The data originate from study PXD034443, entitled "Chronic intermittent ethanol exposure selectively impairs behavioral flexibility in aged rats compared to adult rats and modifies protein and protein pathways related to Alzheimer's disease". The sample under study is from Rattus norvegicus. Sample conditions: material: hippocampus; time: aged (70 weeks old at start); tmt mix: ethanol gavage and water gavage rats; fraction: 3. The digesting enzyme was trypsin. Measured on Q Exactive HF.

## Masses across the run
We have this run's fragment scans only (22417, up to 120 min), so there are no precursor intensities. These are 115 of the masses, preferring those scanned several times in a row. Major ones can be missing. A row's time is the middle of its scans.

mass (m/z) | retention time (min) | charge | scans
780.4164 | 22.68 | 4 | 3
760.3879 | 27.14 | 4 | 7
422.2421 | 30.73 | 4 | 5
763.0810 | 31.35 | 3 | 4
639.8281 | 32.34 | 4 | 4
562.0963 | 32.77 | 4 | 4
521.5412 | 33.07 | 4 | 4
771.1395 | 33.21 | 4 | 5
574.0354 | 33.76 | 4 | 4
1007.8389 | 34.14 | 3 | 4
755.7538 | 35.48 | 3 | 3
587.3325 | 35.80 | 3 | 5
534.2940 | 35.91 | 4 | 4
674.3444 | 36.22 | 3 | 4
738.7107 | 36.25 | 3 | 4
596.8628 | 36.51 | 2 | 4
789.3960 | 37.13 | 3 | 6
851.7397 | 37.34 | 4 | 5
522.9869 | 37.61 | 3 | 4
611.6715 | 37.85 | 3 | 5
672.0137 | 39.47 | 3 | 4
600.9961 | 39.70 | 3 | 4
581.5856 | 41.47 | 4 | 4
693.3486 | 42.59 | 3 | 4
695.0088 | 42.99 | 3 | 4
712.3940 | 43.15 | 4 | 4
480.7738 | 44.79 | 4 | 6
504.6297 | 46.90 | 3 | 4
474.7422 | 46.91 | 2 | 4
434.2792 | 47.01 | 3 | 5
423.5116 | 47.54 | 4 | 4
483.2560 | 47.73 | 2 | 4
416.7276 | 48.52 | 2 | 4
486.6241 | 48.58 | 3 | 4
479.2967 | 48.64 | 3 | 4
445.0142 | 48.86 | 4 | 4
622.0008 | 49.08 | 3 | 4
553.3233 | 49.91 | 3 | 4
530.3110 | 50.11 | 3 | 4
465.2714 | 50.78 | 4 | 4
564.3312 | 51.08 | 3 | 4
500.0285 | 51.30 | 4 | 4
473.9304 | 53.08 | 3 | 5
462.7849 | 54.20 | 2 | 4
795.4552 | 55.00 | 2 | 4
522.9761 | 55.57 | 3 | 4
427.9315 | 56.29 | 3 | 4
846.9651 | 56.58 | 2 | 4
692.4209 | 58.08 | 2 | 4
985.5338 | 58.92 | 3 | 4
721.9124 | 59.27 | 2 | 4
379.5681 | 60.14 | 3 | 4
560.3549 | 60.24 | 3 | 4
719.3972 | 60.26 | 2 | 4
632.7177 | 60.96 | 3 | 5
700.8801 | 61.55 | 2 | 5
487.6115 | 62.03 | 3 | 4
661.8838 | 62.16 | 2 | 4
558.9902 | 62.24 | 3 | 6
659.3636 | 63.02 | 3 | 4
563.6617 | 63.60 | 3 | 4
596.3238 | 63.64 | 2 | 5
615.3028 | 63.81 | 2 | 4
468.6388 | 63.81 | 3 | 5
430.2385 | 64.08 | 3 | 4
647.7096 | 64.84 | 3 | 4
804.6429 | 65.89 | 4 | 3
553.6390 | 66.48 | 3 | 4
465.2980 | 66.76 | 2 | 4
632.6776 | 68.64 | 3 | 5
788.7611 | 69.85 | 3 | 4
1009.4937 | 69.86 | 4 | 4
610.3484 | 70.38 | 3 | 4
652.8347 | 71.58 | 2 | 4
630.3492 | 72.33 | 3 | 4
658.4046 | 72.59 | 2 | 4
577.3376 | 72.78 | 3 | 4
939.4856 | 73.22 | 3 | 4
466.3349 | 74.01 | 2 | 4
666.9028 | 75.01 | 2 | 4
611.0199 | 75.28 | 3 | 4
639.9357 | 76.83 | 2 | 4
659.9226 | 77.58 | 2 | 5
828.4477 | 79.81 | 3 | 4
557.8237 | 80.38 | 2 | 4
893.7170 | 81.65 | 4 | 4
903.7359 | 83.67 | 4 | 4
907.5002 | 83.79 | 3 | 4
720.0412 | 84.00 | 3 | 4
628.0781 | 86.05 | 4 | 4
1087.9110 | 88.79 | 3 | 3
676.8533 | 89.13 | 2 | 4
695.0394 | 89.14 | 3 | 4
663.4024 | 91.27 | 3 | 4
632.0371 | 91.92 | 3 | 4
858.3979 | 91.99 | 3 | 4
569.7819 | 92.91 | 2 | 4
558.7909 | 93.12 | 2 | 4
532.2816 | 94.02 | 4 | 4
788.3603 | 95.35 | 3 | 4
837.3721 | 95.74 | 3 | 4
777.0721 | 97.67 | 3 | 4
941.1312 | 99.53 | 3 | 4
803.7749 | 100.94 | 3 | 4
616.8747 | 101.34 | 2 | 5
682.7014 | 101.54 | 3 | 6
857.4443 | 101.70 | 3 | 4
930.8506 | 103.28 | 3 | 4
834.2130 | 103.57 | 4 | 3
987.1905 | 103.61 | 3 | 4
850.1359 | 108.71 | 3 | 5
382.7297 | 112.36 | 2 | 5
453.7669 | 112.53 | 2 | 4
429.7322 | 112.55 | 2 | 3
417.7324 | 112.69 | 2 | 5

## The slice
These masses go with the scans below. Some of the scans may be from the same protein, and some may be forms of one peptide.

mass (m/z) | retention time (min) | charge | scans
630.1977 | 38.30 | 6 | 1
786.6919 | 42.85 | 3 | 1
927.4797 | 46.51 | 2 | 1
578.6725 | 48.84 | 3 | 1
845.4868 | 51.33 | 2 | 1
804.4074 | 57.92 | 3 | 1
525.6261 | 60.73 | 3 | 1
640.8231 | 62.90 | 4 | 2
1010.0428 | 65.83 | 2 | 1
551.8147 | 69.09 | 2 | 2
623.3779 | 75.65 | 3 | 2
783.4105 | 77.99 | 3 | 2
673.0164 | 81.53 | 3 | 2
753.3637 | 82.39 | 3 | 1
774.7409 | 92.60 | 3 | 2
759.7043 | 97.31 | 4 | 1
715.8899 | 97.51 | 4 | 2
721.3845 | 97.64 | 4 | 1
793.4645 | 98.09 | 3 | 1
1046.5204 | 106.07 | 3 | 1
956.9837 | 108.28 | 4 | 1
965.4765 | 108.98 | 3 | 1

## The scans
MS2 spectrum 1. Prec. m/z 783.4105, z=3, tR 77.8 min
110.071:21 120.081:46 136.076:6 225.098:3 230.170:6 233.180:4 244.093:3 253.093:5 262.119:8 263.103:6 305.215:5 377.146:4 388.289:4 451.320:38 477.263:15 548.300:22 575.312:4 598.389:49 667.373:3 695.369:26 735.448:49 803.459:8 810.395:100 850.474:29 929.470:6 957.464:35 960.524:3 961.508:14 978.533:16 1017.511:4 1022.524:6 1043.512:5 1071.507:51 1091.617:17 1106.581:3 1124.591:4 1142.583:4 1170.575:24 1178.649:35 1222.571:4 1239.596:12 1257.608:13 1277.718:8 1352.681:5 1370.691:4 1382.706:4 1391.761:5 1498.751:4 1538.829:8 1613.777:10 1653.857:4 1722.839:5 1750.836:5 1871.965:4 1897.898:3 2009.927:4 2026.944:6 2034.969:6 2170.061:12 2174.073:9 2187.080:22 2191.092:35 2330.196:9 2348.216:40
Labelled peaks:
mz,ion
451.320,y1
598.389,y2
735.448,y3
850.474,y4
978.533,y5
1091.617,y6
1178.649,y7
1277.718,y8
1391.761,y9
1538.829,y10
1653.857,y11
1871.965,y13
477.263,b2
548.300,b3
695.369,b4
810.395,b5
957.464,b6
1071.507,b7
1170.575,b8
1257.608,b9
1370.691,b10
1498.751,b11
1613.777,b12
1750.836,b13
1897.898,b14
960.524,y5-H2O
961.508,y5-NH3
1239.596,b9-H2O
1352.681,b10-H2O
667.373,a4
929.470,a6
1043.512,a7
1142.583,a8
1722.839,a13
2348.216,precursor
225.098,int DH-CO
244.093,int QD
253.093,int DH
262.119,int FN
263.103,int FD
377.146,int DFN
110.071,imm H
120.081,imm F
305.215,whole tag
Top hit: [TMTpro]-GDAFDFNVSLQDHFK[TMTpro]
ID confidence: confident

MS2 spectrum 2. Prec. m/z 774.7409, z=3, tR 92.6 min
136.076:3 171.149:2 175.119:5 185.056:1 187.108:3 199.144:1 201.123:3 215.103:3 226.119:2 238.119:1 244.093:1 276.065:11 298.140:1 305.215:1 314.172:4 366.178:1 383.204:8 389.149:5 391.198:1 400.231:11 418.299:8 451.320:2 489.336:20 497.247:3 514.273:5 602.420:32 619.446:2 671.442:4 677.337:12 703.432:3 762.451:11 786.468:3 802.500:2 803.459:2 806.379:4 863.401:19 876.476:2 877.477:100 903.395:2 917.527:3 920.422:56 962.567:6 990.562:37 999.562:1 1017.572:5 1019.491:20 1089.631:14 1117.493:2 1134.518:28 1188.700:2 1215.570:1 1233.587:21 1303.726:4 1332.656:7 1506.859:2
Labelled peaks:
mz,ion
175.119,y1
400.231,y3
514.273,y4
677.337,y5
806.379,y6
863.401,y7
920.422,y8
1019.491,y9
1134.518,y10
1233.587,y11
1332.656,y12
418.299,b1
489.336,b2
602.420,b3
762.451,b4
877.477,b5
990.562,b6
1089.631,b7
1188.700,b8
1303.726,b9
383.204,y3-NH3
497.247,y4-NH3
903.395,y8-NH3
1117.493,y10-NH3
1215.570,y11-H2O
962.567,a6
171.149,int VV-CO
187.108,int VD-CO
199.144,int VV
215.103,int VD
226.119,int PQ
244.093,int GGE
276.065,int C[Carbamidomethyl]D
314.172,int VVD
389.149,int LC[Carbamidomethyl]D
136.076,imm Y
305.215,whole tag
Top hit: [TMTpro]-LALC[Carbamidomethyl]DIVVDVGGEYNPQR
ID confidence: confident

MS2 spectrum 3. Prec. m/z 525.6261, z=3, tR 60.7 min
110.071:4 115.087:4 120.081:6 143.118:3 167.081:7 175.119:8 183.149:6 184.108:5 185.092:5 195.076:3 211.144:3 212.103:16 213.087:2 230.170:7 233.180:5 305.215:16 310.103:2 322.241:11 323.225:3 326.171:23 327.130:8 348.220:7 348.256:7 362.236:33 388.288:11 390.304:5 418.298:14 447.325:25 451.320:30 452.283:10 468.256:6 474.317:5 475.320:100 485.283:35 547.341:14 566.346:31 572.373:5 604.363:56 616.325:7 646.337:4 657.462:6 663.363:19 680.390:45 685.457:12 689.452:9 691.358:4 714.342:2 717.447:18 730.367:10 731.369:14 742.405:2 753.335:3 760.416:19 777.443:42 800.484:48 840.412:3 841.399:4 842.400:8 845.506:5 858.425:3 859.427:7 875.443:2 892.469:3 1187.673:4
Labelled peaks:
mz,ion
175.119,y1
485.283,y4
616.325,y5
730.367,y6
858.425,y7
418.298,b1
547.341,b2
604.363,b3
717.447,b4
845.506,b5
468.256,y4-NH3
841.399,y7-NH3
390.304,a1
689.452,a4
305.215,whole tag
Top hit: [TMTpro]-IEGIQNMPNVR
ID confidence: confident
Apparently also in the isolation window: [TMTpro]-GIPLDPNDK[TMTpro] (3+, m/z 526.31): y1 451.320, b2 475.320, y2 566.346, b3 572.373, y3 680.390, b4 685.457, y4 777.443, b5 800.484, y5 892.469

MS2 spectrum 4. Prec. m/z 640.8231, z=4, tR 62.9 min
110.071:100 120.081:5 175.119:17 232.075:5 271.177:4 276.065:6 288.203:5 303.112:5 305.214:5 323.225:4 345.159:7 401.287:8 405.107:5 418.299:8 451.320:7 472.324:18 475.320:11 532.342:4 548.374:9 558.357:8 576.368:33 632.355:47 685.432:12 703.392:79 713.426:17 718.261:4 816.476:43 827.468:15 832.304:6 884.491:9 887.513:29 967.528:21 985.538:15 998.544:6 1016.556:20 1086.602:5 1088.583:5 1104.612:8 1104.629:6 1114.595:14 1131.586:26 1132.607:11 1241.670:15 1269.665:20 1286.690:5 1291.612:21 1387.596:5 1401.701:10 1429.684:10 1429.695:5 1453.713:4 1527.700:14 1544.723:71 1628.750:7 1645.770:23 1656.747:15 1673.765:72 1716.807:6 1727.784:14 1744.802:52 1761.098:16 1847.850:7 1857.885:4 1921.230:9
Labelled peaks:
mz,ion
175.119,y1
288.203,y2
401.287,y3
472.324,y4
632.355,y5
703.392,y6
816.476,y7
887.513,y8
1016.556,y9
1131.586,y10
1291.612,y11
1847.850,y16
418.299,b1
475.320,b2
576.368,b3
713.426,b4
827.468,b5
884.491,b6
985.538,b7
1132.607,b8
1269.665,b9
1429.695,b10
1544.723,b11
1673.765,b12
1744.802,b13
1857.885,b14
271.177,y2-NH3
998.544,y9-H2O
558.357,b3-H2O
967.528,b7-H2O
1114.595,b8-H2O
1527.700,b11-NH3
1656.747,b12-NH3
1727.784,b13-NH3
548.374,a3
685.432,a4
1104.612,a8
1241.670,a9
1401.701,a10
1645.770,a12
1716.807,a13
232.075,int AC[Carbamidomethyl]
276.065,int C[Carbamidomethyl]D
303.112,int AC[Carbamidomethyl]A
345.159,int LAC[Carbamidomethyl]
405.107,int C[Carbamidomethyl]DE
110.071,imm H
120.081,imm F
305.214,whole tag
Top hit: [TMTpro]-IGTHNGTFHC[Carbamidomethyl]DEALAC[Carbamidomethyl]ALLR
ID confidence: confident

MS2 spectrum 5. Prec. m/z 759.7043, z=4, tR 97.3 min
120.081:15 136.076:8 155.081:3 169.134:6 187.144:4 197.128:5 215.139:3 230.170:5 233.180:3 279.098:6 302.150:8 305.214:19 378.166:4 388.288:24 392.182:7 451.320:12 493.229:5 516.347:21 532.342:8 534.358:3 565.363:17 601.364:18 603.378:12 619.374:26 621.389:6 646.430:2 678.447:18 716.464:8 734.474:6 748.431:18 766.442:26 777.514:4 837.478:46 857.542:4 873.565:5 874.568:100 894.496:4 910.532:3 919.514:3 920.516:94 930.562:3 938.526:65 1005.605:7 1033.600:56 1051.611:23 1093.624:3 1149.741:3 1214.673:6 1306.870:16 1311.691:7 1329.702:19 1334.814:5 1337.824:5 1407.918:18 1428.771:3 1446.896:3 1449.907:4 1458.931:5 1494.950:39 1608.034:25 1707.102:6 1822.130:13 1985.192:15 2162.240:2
Labelled peaks:
mz,ion
451.320,y1
565.363,y2
678.447,y3
777.514,y4
874.568,y5
1306.870,y6
1407.918,y7
1494.950,y8
1608.034,y9
1707.102,y10
1822.130,y11
1985.192,y12
532.342,b2
619.374,b3
766.442,b4
837.478,b5
938.526,b6
1051.611,b7
1214.673,b8
1329.702,b9
1428.771,b10
2162.240,b14
857.542,y5-NH3
601.364,b3-H2O
748.431,b4-H2O
920.516,b6-H2O
1033.600,b7-H2O
1311.691,b9-H2O
910.532,a6
169.134,int PV-CO
187.144,int TI-CO
197.128,int PV
215.139,int TI
279.098,int YD
378.166,int YDV
392.182,int IYD
493.229,int TIYD
516.347,int TK[TMTpro]-H2O
534.358,int TK[TMTpro]
603.378,int STK[TMTpro]-H2O
621.389,int STK[TMTpro]
734.474,int LSTK[TMTpro]
120.081,imm F
136.076,imm Y
305.214,whole tag
Top hit: [TMTpro]-NLSFATIYDVLSTK[TMTpro]PVLNK[TMTpro]
ID confidence: confident

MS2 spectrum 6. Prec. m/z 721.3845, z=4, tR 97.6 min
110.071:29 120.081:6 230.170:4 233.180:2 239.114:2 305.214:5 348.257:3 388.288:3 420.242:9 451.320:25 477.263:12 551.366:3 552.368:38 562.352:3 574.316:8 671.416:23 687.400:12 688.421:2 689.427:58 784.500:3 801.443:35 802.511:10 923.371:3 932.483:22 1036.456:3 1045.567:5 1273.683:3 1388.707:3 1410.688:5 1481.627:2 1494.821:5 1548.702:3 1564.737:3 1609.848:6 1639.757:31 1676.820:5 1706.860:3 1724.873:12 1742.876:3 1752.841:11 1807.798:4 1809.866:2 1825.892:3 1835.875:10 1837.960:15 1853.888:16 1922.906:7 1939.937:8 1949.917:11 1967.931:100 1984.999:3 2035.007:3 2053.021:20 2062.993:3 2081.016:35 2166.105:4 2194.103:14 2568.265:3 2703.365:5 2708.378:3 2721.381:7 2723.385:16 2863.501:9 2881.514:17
Labelled peaks:
mz,ion
451.320,y1
552.368,y2
689.427,y3
802.511,y4
1609.848,y12
1724.873,y13
1837.960,y14
420.242,b1
477.263,b2
574.316,b3
687.400,b4
801.443,b5
932.483,b6
1045.567,b7
1273.683,b9
1410.688,b10
1639.757,b13
1752.841,b14
1853.888,b15
1967.931,b16
2081.016,b17
2194.103,b18
671.416,y3-H2O
784.500,y4-H2O
1706.860,y13-H2O
1835.875,b15-H2O
1949.917,b16-H2O
2062.993,b17-H2O
1825.892,a15
1939.937,a16
2053.021,a17
2166.105,a18
239.114,int HT
110.071,imm H
305.214,whole tag
Top hit: [TMTpro]-DGPLNMILDDGGDLTNLIHTK[TMTpro] plus a sodium ion in place of a proton (+21.982 Da), site not determined
ID confidence: probable

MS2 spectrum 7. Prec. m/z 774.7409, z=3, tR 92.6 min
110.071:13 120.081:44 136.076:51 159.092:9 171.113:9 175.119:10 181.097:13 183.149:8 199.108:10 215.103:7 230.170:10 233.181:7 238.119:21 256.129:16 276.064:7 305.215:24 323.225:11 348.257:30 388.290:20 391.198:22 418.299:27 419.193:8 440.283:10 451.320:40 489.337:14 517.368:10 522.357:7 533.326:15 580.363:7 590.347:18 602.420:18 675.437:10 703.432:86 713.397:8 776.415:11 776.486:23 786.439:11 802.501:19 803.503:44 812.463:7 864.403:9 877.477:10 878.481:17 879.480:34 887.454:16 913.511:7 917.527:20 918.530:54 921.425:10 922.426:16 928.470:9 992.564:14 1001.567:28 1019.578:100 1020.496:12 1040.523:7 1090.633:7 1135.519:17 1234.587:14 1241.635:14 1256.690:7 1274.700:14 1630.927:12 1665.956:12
Same precursor as scan 2 and at about the same time. Shared peaks include scan 2's b1, b2, b3, b5 and y1.
Labelled peaks:
mz,ion
175.119,y1
418.299,b1
489.337,b2
602.420,b3
877.477,b5
136.076,imm Y
305.215,whole tag
Top hit: [TMTpro]-LALC[Carbamidomethyl]DIVVDVGGEYNPQR
ID confidence: probable

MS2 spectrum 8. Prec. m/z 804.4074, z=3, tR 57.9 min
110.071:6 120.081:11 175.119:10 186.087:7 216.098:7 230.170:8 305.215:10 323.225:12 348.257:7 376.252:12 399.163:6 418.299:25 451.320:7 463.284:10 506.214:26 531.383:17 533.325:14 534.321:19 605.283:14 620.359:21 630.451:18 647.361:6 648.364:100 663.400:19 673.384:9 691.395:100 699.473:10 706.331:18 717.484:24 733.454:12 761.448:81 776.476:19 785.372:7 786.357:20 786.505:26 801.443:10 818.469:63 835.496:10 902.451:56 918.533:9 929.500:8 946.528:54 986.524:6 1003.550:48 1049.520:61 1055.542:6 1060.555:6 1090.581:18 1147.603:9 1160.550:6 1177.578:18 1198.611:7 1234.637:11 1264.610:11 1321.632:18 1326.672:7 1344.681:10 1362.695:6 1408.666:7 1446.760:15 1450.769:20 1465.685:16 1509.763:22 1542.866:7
Labelled peaks:
mz,ion
175.119,y1
506.214,y4
605.283,y5
706.331,y6
902.451,y8
1049.520,y9
1177.578,y10
1264.610,y11
1321.632,y12
1408.666,y13
1465.685,y14
376.252,b1
463.284,b2
534.321,b3
648.364,b4
761.448,b5
818.469,b6
946.528,b7
1003.550,b8
1090.581,b9
1147.603,b10
1234.637,b11
1362.695,b12
1509.763,b13
785.372,y7-H2O
786.357,y7-NH3
1160.550,y10-NH3
801.443,b6-NH3
929.500,b7-NH3
986.524,b8-NH3
1344.681,b12-H2O
348.257,a1
733.454,a5
918.533,a7
186.087,int AN
216.098,int SQ
120.081,imm F
305.215,whole tag
Top hit: [TMTpro]-ASANLGQGSGSQFVPTVC[Carbamidomethyl]NGR
ID confidence: confident

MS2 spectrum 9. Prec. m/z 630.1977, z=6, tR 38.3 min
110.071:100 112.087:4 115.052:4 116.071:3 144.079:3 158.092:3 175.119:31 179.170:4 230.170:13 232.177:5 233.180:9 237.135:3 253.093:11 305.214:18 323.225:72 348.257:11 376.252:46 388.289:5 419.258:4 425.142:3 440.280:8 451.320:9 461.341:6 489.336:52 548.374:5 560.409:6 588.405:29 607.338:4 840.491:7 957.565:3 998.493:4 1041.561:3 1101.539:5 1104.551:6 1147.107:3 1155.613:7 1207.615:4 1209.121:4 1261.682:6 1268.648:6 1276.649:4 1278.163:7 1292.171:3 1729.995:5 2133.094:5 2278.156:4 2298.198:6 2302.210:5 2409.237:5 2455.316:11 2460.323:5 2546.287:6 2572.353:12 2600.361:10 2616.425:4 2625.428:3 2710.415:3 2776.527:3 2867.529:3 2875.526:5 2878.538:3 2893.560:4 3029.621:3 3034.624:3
Labelled peaks: nothing assigned
Top hit: unidentified

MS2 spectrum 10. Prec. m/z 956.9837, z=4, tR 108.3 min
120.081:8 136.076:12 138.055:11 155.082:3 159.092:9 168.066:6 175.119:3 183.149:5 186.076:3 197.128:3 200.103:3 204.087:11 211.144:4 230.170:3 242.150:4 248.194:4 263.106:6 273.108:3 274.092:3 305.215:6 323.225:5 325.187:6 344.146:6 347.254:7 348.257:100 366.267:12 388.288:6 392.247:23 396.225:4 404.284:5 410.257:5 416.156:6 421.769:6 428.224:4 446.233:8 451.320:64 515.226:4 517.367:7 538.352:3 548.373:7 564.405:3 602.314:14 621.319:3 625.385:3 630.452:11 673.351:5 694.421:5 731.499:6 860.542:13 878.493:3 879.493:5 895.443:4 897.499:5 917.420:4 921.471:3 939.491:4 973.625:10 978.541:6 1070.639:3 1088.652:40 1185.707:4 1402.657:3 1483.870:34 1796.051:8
Labelled peaks:
mz,ion
451.320,y1
602.314,y2
673.351,y3
917.420,y5
404.284,b1
517.367,b2
630.452,b3
731.499,b4
860.542,b5
973.625,b6
1088.652,b7
1185.707,b8
1483.870,b11
1796.051,b14
1070.639,b7-H2O
183.149,int PI-CO
200.103,int QA
211.144,int PI
242.150,int LQ
325.187,int PIN
396.225,int PINA
136.076,imm Y
305.215,whole tag
Top hit: [TMTpro]-VIITEIDPINALQAAMEGYEVTTMDEAC[Trioxidation]K[TMTpro]
ID confidence: probable

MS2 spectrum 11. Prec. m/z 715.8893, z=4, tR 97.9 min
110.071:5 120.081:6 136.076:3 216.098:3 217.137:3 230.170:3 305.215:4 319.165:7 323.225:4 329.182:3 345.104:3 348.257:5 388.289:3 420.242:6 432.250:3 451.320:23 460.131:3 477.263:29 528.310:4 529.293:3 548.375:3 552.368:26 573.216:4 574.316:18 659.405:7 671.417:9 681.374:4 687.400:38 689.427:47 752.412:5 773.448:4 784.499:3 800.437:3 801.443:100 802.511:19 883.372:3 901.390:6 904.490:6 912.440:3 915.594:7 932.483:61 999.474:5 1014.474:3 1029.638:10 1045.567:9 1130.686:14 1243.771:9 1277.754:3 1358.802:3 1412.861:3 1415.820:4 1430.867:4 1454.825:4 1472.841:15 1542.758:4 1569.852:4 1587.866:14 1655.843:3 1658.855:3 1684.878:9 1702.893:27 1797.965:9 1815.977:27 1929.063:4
Relative to scan 6, this peptide measures about 21.98 Da lighter. Recurring here: scan 6's b4, b5, b6, b7, y1, y2, y3 and y4. Moved by the same mass: scan 6's y12 to 1587.866, y13 to 1702.893, y14 to 1815.977.
Labelled peaks:
mz,ion
451.320,y1
552.368,y2
689.427,y3
802.511,y4
915.594,y5
1029.638,y6
1130.686,y7
1243.771,y8
1358.802,y9
1415.820,y10
1472.841,y11
1587.866,y12
1702.893,y13
1815.977,y14
1929.063,y15
420.242,b1
477.263,b2
574.316,b3
687.400,b4
801.443,b5
932.483,b6
1045.567,b7
671.417,y3-H2O
784.499,y4-H2O
1454.825,y11-H2O
1569.852,y12-H2O
1684.878,y13-H2O
1797.965,y14-H2O
659.405,a4
773.448,a5
904.490,a6
216.098,int TN
329.182,int LTN
345.104,int DDGG
110.071,imm H
305.215,whole tag
Top hit: [TMTpro]-DGPLNMILDDGGDLTNLIHTK[TMTpro]
ID confidence: confident

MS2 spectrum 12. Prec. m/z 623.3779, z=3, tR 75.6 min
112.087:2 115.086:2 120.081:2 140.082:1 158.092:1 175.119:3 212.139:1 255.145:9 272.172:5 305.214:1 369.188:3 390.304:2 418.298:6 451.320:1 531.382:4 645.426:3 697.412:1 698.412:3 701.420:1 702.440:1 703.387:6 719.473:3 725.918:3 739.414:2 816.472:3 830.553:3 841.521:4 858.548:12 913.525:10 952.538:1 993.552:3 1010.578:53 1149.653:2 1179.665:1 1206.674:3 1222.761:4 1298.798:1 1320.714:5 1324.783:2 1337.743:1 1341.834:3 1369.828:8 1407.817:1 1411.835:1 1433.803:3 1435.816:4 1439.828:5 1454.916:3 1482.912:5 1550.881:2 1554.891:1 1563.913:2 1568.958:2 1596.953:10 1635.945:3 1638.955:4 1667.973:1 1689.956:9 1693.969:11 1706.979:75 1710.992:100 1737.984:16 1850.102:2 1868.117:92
Labelled peaks:
mz,ion
175.119,y1
272.172,y2
703.387,y6
816.472,y7
913.525,y8
1010.578,y9
1337.743,y12
725.918,y13++
418.298,b1
531.382,b2
645.426,b3
702.440,b4
858.548,b5
1222.761,b9
1369.828,b10
1482.912,b11
1596.953,b12
158.092,y1-NH3
255.145,y2-NH3
369.188,y3-NH3
993.552,y9-NH3
1149.653,y10-NH3
1206.674,y11-NH3
1320.714,y12-NH3
1433.803,y13-NH3
841.521,b5-NH3
390.304,a1
830.553,a5
1341.834,a10
1454.916,a11
1568.958,a12
1868.117,precursor
112.087,imm R-NH3
120.081,imm F
305.214,whole tag
Top hit: [TMTpro]-LLNGRPPLGFLNPR
ID confidence: confident

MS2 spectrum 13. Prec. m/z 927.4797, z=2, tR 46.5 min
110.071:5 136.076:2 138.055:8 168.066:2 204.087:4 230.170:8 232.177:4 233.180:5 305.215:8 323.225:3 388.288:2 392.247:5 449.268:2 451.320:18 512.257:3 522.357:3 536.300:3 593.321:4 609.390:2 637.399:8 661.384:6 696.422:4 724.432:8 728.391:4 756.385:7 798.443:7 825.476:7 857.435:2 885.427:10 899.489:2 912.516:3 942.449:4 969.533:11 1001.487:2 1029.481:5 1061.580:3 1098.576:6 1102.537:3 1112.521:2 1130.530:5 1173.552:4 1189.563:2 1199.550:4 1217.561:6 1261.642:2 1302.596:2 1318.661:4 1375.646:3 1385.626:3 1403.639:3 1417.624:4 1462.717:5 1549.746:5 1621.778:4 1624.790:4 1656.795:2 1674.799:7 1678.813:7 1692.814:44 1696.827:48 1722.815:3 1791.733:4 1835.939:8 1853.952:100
Labelled peaks:
mz,ion
451.320,y1
637.399,y2
724.432,y3
825.476,y4
912.516,y5
969.533,y6
1098.576,y7
1261.642,y8
1318.661,y9
1462.717,y11
392.247,b1
449.268,b2
536.300,b3
593.321,b4
756.385,b5
885.427,b6
942.449,b7
1029.481,b8
1130.530,b9
1217.561,b10
1403.639,b11
1112.521,b9-H2O
1199.550,b10-H2O
1385.626,b11-H2O
728.391,a5
857.435,a6
1001.487,a8
1102.537,a9
1189.563,a10
1375.646,a11
1853.952,precursor
136.076,imm Y
305.215,whole tag
Top hit: [TMTpro]-SGSGYEGSTSWK[TMTpro]
ID confidence: confident

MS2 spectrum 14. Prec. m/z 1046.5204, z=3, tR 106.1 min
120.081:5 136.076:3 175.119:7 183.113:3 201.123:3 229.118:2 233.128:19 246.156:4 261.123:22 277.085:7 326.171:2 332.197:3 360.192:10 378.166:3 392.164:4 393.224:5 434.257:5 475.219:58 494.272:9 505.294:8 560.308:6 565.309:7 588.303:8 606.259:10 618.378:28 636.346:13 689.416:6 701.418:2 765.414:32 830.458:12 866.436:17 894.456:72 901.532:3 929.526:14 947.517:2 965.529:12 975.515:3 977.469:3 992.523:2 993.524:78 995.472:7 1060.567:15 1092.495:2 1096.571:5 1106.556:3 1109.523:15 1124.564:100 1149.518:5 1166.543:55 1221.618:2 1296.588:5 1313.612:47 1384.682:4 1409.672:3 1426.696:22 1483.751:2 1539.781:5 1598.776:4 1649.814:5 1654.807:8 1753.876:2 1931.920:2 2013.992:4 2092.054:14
Labelled peaks:
mz,ion
175.119,y1
246.156,y2
393.224,y3
494.272,y4
565.309,y5
636.346,y6
866.436,y8
995.472,y9
1109.523,y10
1166.543,y11
1313.612,y12
1426.696,y13
1539.781,y14
1654.807,y15
1753.876,y16
2013.992,y18
434.257,b1
505.294,b2
618.378,b3
765.414,b4
894.456,b5
993.524,b6
1124.564,b7
1221.618,b8
1384.682,b9
1483.751,b10
1598.776,b11
977.469,y9-H2O
1092.495,y10-NH3
1149.518,y11-NH3
1296.588,y12-NH3
1409.672,y13-NH3
701.418,b4-CH4SO
830.458,b5-CH4SO
929.526,b6-CH4SO
975.515,b6-H2O
1060.567,b7-CH4SO
1106.556,b7-H2O
965.529,a6
1096.571,a7
201.123,int EV-CO
229.118,int EV
233.128,int PY-CO
261.123,int PY
277.085,int M[Oxidation]E
360.192,int PYV
378.166,int YVD
392.164,int MPY
475.219,int PYVD
588.303,int PYVDI
120.081,imm F
136.076,imm Y
Top hit: [TMTpro]-EALM[Oxidation]EVMPYVDILFGNETEAATFAR
ID confidence: confident

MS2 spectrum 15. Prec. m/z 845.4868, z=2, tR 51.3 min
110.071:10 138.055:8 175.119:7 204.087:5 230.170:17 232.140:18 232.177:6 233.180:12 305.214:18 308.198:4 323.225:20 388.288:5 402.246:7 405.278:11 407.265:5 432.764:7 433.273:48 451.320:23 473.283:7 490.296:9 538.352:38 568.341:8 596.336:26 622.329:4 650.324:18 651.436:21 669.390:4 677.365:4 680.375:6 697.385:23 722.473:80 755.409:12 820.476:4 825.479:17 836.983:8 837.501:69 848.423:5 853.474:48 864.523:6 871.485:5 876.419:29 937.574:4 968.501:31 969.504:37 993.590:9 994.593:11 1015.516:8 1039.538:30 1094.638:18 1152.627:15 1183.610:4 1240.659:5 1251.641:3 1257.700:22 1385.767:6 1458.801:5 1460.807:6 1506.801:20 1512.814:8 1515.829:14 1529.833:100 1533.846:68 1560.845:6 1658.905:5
Labelled peaks:
mz,ion
451.320,y1
538.352,y2
993.590,y7
1094.638,y8
596.336,b3
697.385,b4
1152.627,b9
568.341,a3
669.390,a4
305.214,whole tag
994.593,y7 isotope
Top hit: [TMTpro]-GSFTIGDAVSK[TMTpro]
ID confidence: probable

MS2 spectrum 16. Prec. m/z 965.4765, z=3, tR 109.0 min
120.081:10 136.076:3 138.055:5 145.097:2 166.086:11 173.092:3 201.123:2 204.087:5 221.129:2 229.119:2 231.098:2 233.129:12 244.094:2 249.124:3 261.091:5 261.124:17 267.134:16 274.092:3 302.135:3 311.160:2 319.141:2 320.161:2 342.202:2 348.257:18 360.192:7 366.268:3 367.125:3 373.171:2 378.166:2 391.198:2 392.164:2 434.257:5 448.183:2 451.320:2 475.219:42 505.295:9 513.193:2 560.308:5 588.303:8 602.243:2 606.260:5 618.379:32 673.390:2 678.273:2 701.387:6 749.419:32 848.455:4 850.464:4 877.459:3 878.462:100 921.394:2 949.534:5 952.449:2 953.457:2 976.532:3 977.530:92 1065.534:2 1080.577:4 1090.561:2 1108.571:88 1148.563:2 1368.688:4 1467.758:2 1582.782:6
Relative to scan 14, this peptide measures about 243.13 Da lighter. The peaks in common include scan 14's b1, b2 and b3.
Labelled peaks:
mz,ion
166.086,y1
267.134,y2
434.257,b1
505.295,b2
618.379,b3
749.419,b4
878.462,b5
977.530,b6
1108.571,b7
1368.688,b9
1467.758,b10
1582.782,b11
249.124,y2-H2O
320.161,y3-H2O
391.198,y4-H2O
921.394,y9-H2O
1090.561,b7-H2O
850.464,a5
949.534,a6
1080.577,a7
145.097,int AT-CO
173.092,int AT
201.123,int EV-CO
229.119,int EV
231.098,int ET
233.129,int PY-CO
244.094,int NE
261.091,int ME
261.124,int PY
302.135,int TEA
319.141,int FGN
342.202,int DIL
360.192,int PYV
373.171,int TEAA
378.166,int YVD
392.164,int MPY
448.183,int FGNE
475.219,int PYVD
588.303,int PYVDI
701.387,int PYVDIL
120.081,imm F
136.076,imm Y
Top hit: [TMTpro]-EALMEVMPYVDILFGNETEAATF
ID confidence: confident

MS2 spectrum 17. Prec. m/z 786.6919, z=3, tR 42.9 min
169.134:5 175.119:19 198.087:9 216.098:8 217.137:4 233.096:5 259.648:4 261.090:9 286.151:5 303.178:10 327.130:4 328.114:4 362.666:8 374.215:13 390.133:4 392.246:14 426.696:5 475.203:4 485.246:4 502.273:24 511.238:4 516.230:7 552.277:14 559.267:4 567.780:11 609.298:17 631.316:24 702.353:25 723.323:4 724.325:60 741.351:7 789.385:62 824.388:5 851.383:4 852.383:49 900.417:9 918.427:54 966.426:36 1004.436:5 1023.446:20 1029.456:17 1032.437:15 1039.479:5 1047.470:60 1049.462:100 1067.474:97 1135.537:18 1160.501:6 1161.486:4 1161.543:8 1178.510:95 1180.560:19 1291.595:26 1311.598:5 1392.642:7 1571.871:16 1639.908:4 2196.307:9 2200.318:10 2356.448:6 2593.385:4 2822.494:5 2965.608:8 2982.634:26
Labelled peaks: nothing assigned
Top hit: no reliable match

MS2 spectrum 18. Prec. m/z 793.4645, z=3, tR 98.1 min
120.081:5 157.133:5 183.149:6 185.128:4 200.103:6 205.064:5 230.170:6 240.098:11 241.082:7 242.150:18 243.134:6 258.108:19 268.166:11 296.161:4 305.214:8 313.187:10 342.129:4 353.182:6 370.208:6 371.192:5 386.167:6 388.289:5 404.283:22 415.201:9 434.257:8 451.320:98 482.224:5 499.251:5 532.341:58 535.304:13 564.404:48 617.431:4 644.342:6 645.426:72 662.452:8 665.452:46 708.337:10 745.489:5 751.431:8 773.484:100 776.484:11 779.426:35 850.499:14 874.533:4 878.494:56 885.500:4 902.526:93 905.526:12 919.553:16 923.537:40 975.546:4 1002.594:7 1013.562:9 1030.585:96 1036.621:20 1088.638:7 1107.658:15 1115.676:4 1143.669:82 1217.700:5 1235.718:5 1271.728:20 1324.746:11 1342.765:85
Labelled peaks:
mz,ion
451.320,y1
564.404,y2
665.452,y3
923.537,y5
1036.621,y6
1107.658,y7
1235.718,y8
404.283,b1
532.341,b2
645.426,b3
773.484,b4
902.526,b5
1030.585,b6
1143.669,b7
1271.728,b8
1342.765,b9
776.484,y4-H2O
905.526,y5-H2O
1217.700,y8-H2O
885.500,b5-NH3
1013.562,b6-NH3
1324.746,b9-H2O
617.431,a3
745.489,a4
874.533,a5
1002.594,a6
1115.676,a7
157.133,int AL-CO
185.128,int AL
200.103,int QA
240.098,int QE-H2O
242.150,int QL
243.134,int LE
258.108,int QE
313.187,int LQA
353.182,int LQE-H2O
370.208,int QLQ
371.192,int LQE
386.167,int QEQ
499.251,int QLQE
305.214,whole tag
Top hit: [TMTpro]-VQLQEQLQALEETLK[TMTpro]
ID confidence: confident

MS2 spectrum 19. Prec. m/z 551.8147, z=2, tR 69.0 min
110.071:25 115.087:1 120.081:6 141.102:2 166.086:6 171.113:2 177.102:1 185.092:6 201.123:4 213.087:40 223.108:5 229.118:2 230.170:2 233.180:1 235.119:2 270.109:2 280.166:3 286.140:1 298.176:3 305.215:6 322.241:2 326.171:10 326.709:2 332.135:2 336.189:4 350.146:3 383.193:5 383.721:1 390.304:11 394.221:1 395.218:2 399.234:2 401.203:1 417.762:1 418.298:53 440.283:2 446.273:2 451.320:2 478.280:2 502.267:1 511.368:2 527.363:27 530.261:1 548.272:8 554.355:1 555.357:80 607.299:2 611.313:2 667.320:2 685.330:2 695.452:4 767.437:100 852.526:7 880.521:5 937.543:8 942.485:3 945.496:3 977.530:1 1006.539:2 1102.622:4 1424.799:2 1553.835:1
Labelled peaks:
mz,ion
166.086,y1
223.108,y2
336.189,y3
548.272,y5
685.330,y6
418.298,b1
555.357,b2
767.437,b4
880.521,b5
937.543,b6
530.261,y5-H2O
667.320,y6-H2O
390.304,a1
527.363,a2
852.526,a5
1102.622,precursor
171.113,int LG
185.092,int PD-CO
201.123,int DL-CO
213.087,int PD
229.118,int DL
235.119,int HP
286.140,int DLG
326.171,int PDL
350.146,int HPD
383.193,int PDLG
110.071,imm H
120.081,imm F
305.215,whole tag
Top hit: [TMTpro]-LHPDLGF
ID confidence: confident

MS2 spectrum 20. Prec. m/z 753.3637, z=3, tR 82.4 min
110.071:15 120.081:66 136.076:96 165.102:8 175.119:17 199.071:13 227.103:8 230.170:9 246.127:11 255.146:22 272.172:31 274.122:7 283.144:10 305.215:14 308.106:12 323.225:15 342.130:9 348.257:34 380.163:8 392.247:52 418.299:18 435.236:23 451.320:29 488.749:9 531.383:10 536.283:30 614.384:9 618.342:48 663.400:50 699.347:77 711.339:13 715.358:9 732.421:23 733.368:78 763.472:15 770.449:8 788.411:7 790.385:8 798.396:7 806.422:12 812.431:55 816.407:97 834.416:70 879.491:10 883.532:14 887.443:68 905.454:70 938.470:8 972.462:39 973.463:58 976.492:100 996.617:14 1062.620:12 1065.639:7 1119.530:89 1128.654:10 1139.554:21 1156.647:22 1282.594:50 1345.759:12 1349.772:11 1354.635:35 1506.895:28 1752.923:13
Labelled peaks:
mz,ion
175.119,y1
272.172,y2
435.236,y3
536.283,y4
699.347,y5
812.431,y6
972.462,y7
1119.530,y8
1282.594,y9
392.247,b1
618.342,b3
733.368,b4
834.416,b5
905.454,b6
976.492,b7
1139.554,b8
255.146,y2-NH3
715.358,b4-H2O
816.407,b5-H2O
887.443,b6-H2O
806.422,a5
227.103,int PE
246.127,int C[Carbamidomethyl]I-CO
274.122,int C[Carbamidomethyl]I
308.106,int FC[Carbamidomethyl]
342.130,int PED
120.081,imm F
136.076,imm Y
305.215,whole tag
Top hit: [TMTpro]-SPEDTAAYFC[Carbamidomethyl]IYTYPR
ID confidence: confident
Apparently also in the isolation window: [TMTpro]-LAQDFLDSQNLSAYNTR (3+, m/z 754.06): y6 711.339, b4 732.421, b5 879.491, y8 938.470

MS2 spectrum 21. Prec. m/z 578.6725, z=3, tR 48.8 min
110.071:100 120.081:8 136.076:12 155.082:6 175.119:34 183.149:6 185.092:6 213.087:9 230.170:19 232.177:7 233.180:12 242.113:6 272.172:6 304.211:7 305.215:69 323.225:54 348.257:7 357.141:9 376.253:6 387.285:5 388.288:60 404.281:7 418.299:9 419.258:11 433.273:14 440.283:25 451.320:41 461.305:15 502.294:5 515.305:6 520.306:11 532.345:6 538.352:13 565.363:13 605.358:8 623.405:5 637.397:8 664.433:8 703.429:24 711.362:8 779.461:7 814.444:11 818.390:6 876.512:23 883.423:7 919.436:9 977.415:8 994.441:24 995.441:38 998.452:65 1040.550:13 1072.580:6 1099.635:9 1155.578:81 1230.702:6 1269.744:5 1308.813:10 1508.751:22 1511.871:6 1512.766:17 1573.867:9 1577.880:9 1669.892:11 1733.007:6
Labelled peaks:
mz,ion
451.320,y1
538.352,y2
404.281,b1
703.429,b4
110.071,imm H
305.215,whole tag
Top hit: [TMTpro]-VDLALENHSK[TMTpro]
ID confidence: probable

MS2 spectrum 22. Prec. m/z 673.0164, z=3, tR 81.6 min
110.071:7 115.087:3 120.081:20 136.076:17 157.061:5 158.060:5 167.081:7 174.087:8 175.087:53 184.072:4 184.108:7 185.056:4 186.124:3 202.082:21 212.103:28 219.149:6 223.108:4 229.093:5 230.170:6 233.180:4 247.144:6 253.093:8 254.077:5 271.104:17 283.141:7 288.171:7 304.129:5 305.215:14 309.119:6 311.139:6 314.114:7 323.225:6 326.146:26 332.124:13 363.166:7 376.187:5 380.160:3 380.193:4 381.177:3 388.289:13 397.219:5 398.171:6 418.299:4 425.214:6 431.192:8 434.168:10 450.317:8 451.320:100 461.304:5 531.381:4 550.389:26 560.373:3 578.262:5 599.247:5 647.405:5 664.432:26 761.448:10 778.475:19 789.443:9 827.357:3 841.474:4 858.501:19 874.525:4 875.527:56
Labelled peaks: nothing assigned
Top hit: unidentified

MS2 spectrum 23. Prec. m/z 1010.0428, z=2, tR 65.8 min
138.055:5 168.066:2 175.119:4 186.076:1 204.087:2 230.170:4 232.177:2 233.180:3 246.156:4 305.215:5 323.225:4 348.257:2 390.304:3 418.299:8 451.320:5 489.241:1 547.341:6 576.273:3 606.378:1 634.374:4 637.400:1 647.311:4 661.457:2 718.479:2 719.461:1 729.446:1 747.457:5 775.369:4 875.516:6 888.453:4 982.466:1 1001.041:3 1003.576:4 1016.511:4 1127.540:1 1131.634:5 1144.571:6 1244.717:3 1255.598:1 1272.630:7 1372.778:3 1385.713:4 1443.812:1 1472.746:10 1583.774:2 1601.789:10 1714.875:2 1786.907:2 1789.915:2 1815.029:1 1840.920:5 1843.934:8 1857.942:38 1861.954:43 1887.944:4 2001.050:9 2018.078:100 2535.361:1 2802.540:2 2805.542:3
Labelled peaks:
mz,ion
175.119,y1
246.156,y2
489.241,y4
576.273,y5
647.311,y6
775.369,y7
888.453,y8
1016.511,y9
1144.571,y10
1272.630,y11
1385.713,y12
1472.746,y13
1601.789,y14
418.299,b1
547.341,b2
634.374,b3
747.457,b4
875.516,b5
1003.576,b6
1131.634,b7
1244.717,b8
1372.778,b9
1443.812,b10
1127.540,y10-NH3
1255.598,y11-NH3
1583.774,y14-H2O
729.446,b4-H2O
390.304,a1
606.378,a3
719.461,a4
1001.041,precursor-H2O++
305.215,whole tag
Top hit: [TMTpro]-LESLQQQLQASNEAR
ID confidence: confident

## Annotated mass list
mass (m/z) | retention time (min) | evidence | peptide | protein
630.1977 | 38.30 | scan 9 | no label | -
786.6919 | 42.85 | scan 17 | no label | -
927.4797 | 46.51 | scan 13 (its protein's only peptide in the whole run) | [TMTpro]-SGSGYEGSTSWK[TMTpro] | Clec2l (rests on one peptide)
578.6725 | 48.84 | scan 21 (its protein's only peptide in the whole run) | [TMTpro]-VDLALENHSK[TMTpro] | Nop53 (rests on one peptide)
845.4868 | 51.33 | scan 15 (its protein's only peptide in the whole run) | [TMTpro]-GSFTIGDAVSK[TMTpro] | C4 (rests on one peptide)
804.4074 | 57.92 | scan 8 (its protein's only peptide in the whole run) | [TMTpro]-ASANLGQGSGSQFVPTVC[Carbamidomethyl]NGR | Grm2 (rests on one peptide)
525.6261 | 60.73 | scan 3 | [TMTpro]-IEGIQNMPNVR | Sardh
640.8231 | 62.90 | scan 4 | [TMTpro]-IGTHNGTFHC[Carbamidomethyl]DEALAC[Carbamidomethyl]ALLR | Myg1
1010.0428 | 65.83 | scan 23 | [TMTpro]-LESLQQQLQASNEAR | Numa1
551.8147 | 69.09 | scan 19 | [TMTpro]-LHPDLGF | Scfd2
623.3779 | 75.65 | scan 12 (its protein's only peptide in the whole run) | [TMTpro]-LLNGRPPLGFLNPR | Tpp1 (rests on one peptide)
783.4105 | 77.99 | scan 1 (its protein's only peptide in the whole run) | [TMTpro]-GDAFDFNVSLQDHFK[TMTpro] | Necap1 (rests on one peptide)
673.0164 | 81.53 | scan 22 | no label | -
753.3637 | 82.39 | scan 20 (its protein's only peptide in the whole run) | [TMTpro]-SPEDTAAYFC[Carbamidomethyl]IYTYPR | Sphk2 (rests on one peptide)
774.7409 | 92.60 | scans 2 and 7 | [TMTpro]-LALC[Carbamidomethyl]DIVVDVGGEYNPQR | Myg1
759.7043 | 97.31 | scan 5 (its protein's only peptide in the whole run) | [TMTpro]-NLSFATIYDVLSTK[TMTpro]PVLNK[TMTpro] | Asah1 (rests on one peptide)
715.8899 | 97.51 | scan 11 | [TMTpro]-DGPLNMILDDGGDLTNLIHTK[TMTpro] | Ahcy
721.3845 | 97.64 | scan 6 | [TMTpro]-DGPLNMILDDGGDLTNLIHTK[TMTpro] with a sodium ion in place of a proton (+21.982 Da) (unlocalised) | Ahcy
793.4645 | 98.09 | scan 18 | [TMTpro]-VQLQEQLQALEETLK[TMTpro] | Numa1
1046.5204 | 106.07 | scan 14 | [TMTpro]-EALM[Oxidation]EVMPYVDILFGNETEAATFAR | Adk
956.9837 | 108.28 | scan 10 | [TMTpro]-VIITEIDPINALQAAMEGYEVTTMDEAC[Trioxidation]K[TMTpro] | Ahcy
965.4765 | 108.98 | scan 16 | [TMTpro]-EALMEVMPYVDILFGNETEAATF | Adk

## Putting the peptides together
- Scans 2, 4 and 7: 2 peptides of MYG1 exonuclease (Myg1, Q641W2). These scans cover residues 47-66 and 85-102 of its 381 residues.
- Scans 6, 10 and 11: 2 peptides of Adenosylhomocysteinase (Ahcy, P10760). These scans cover residues 122-142 and 239-267 of its 432 residues.
- Scans 14 and 16: 2 peptides of Adenosine kinase (Adk, Q64640). These scans cover residues 224-248 of its 361 residues.
- Scans 18 and 23: 2 peptides of Nuclear mitotic apparatus protein 1 (Numa1, F1LW91). These scans cover residues 611-625 and 692-706 of its 2106 residues.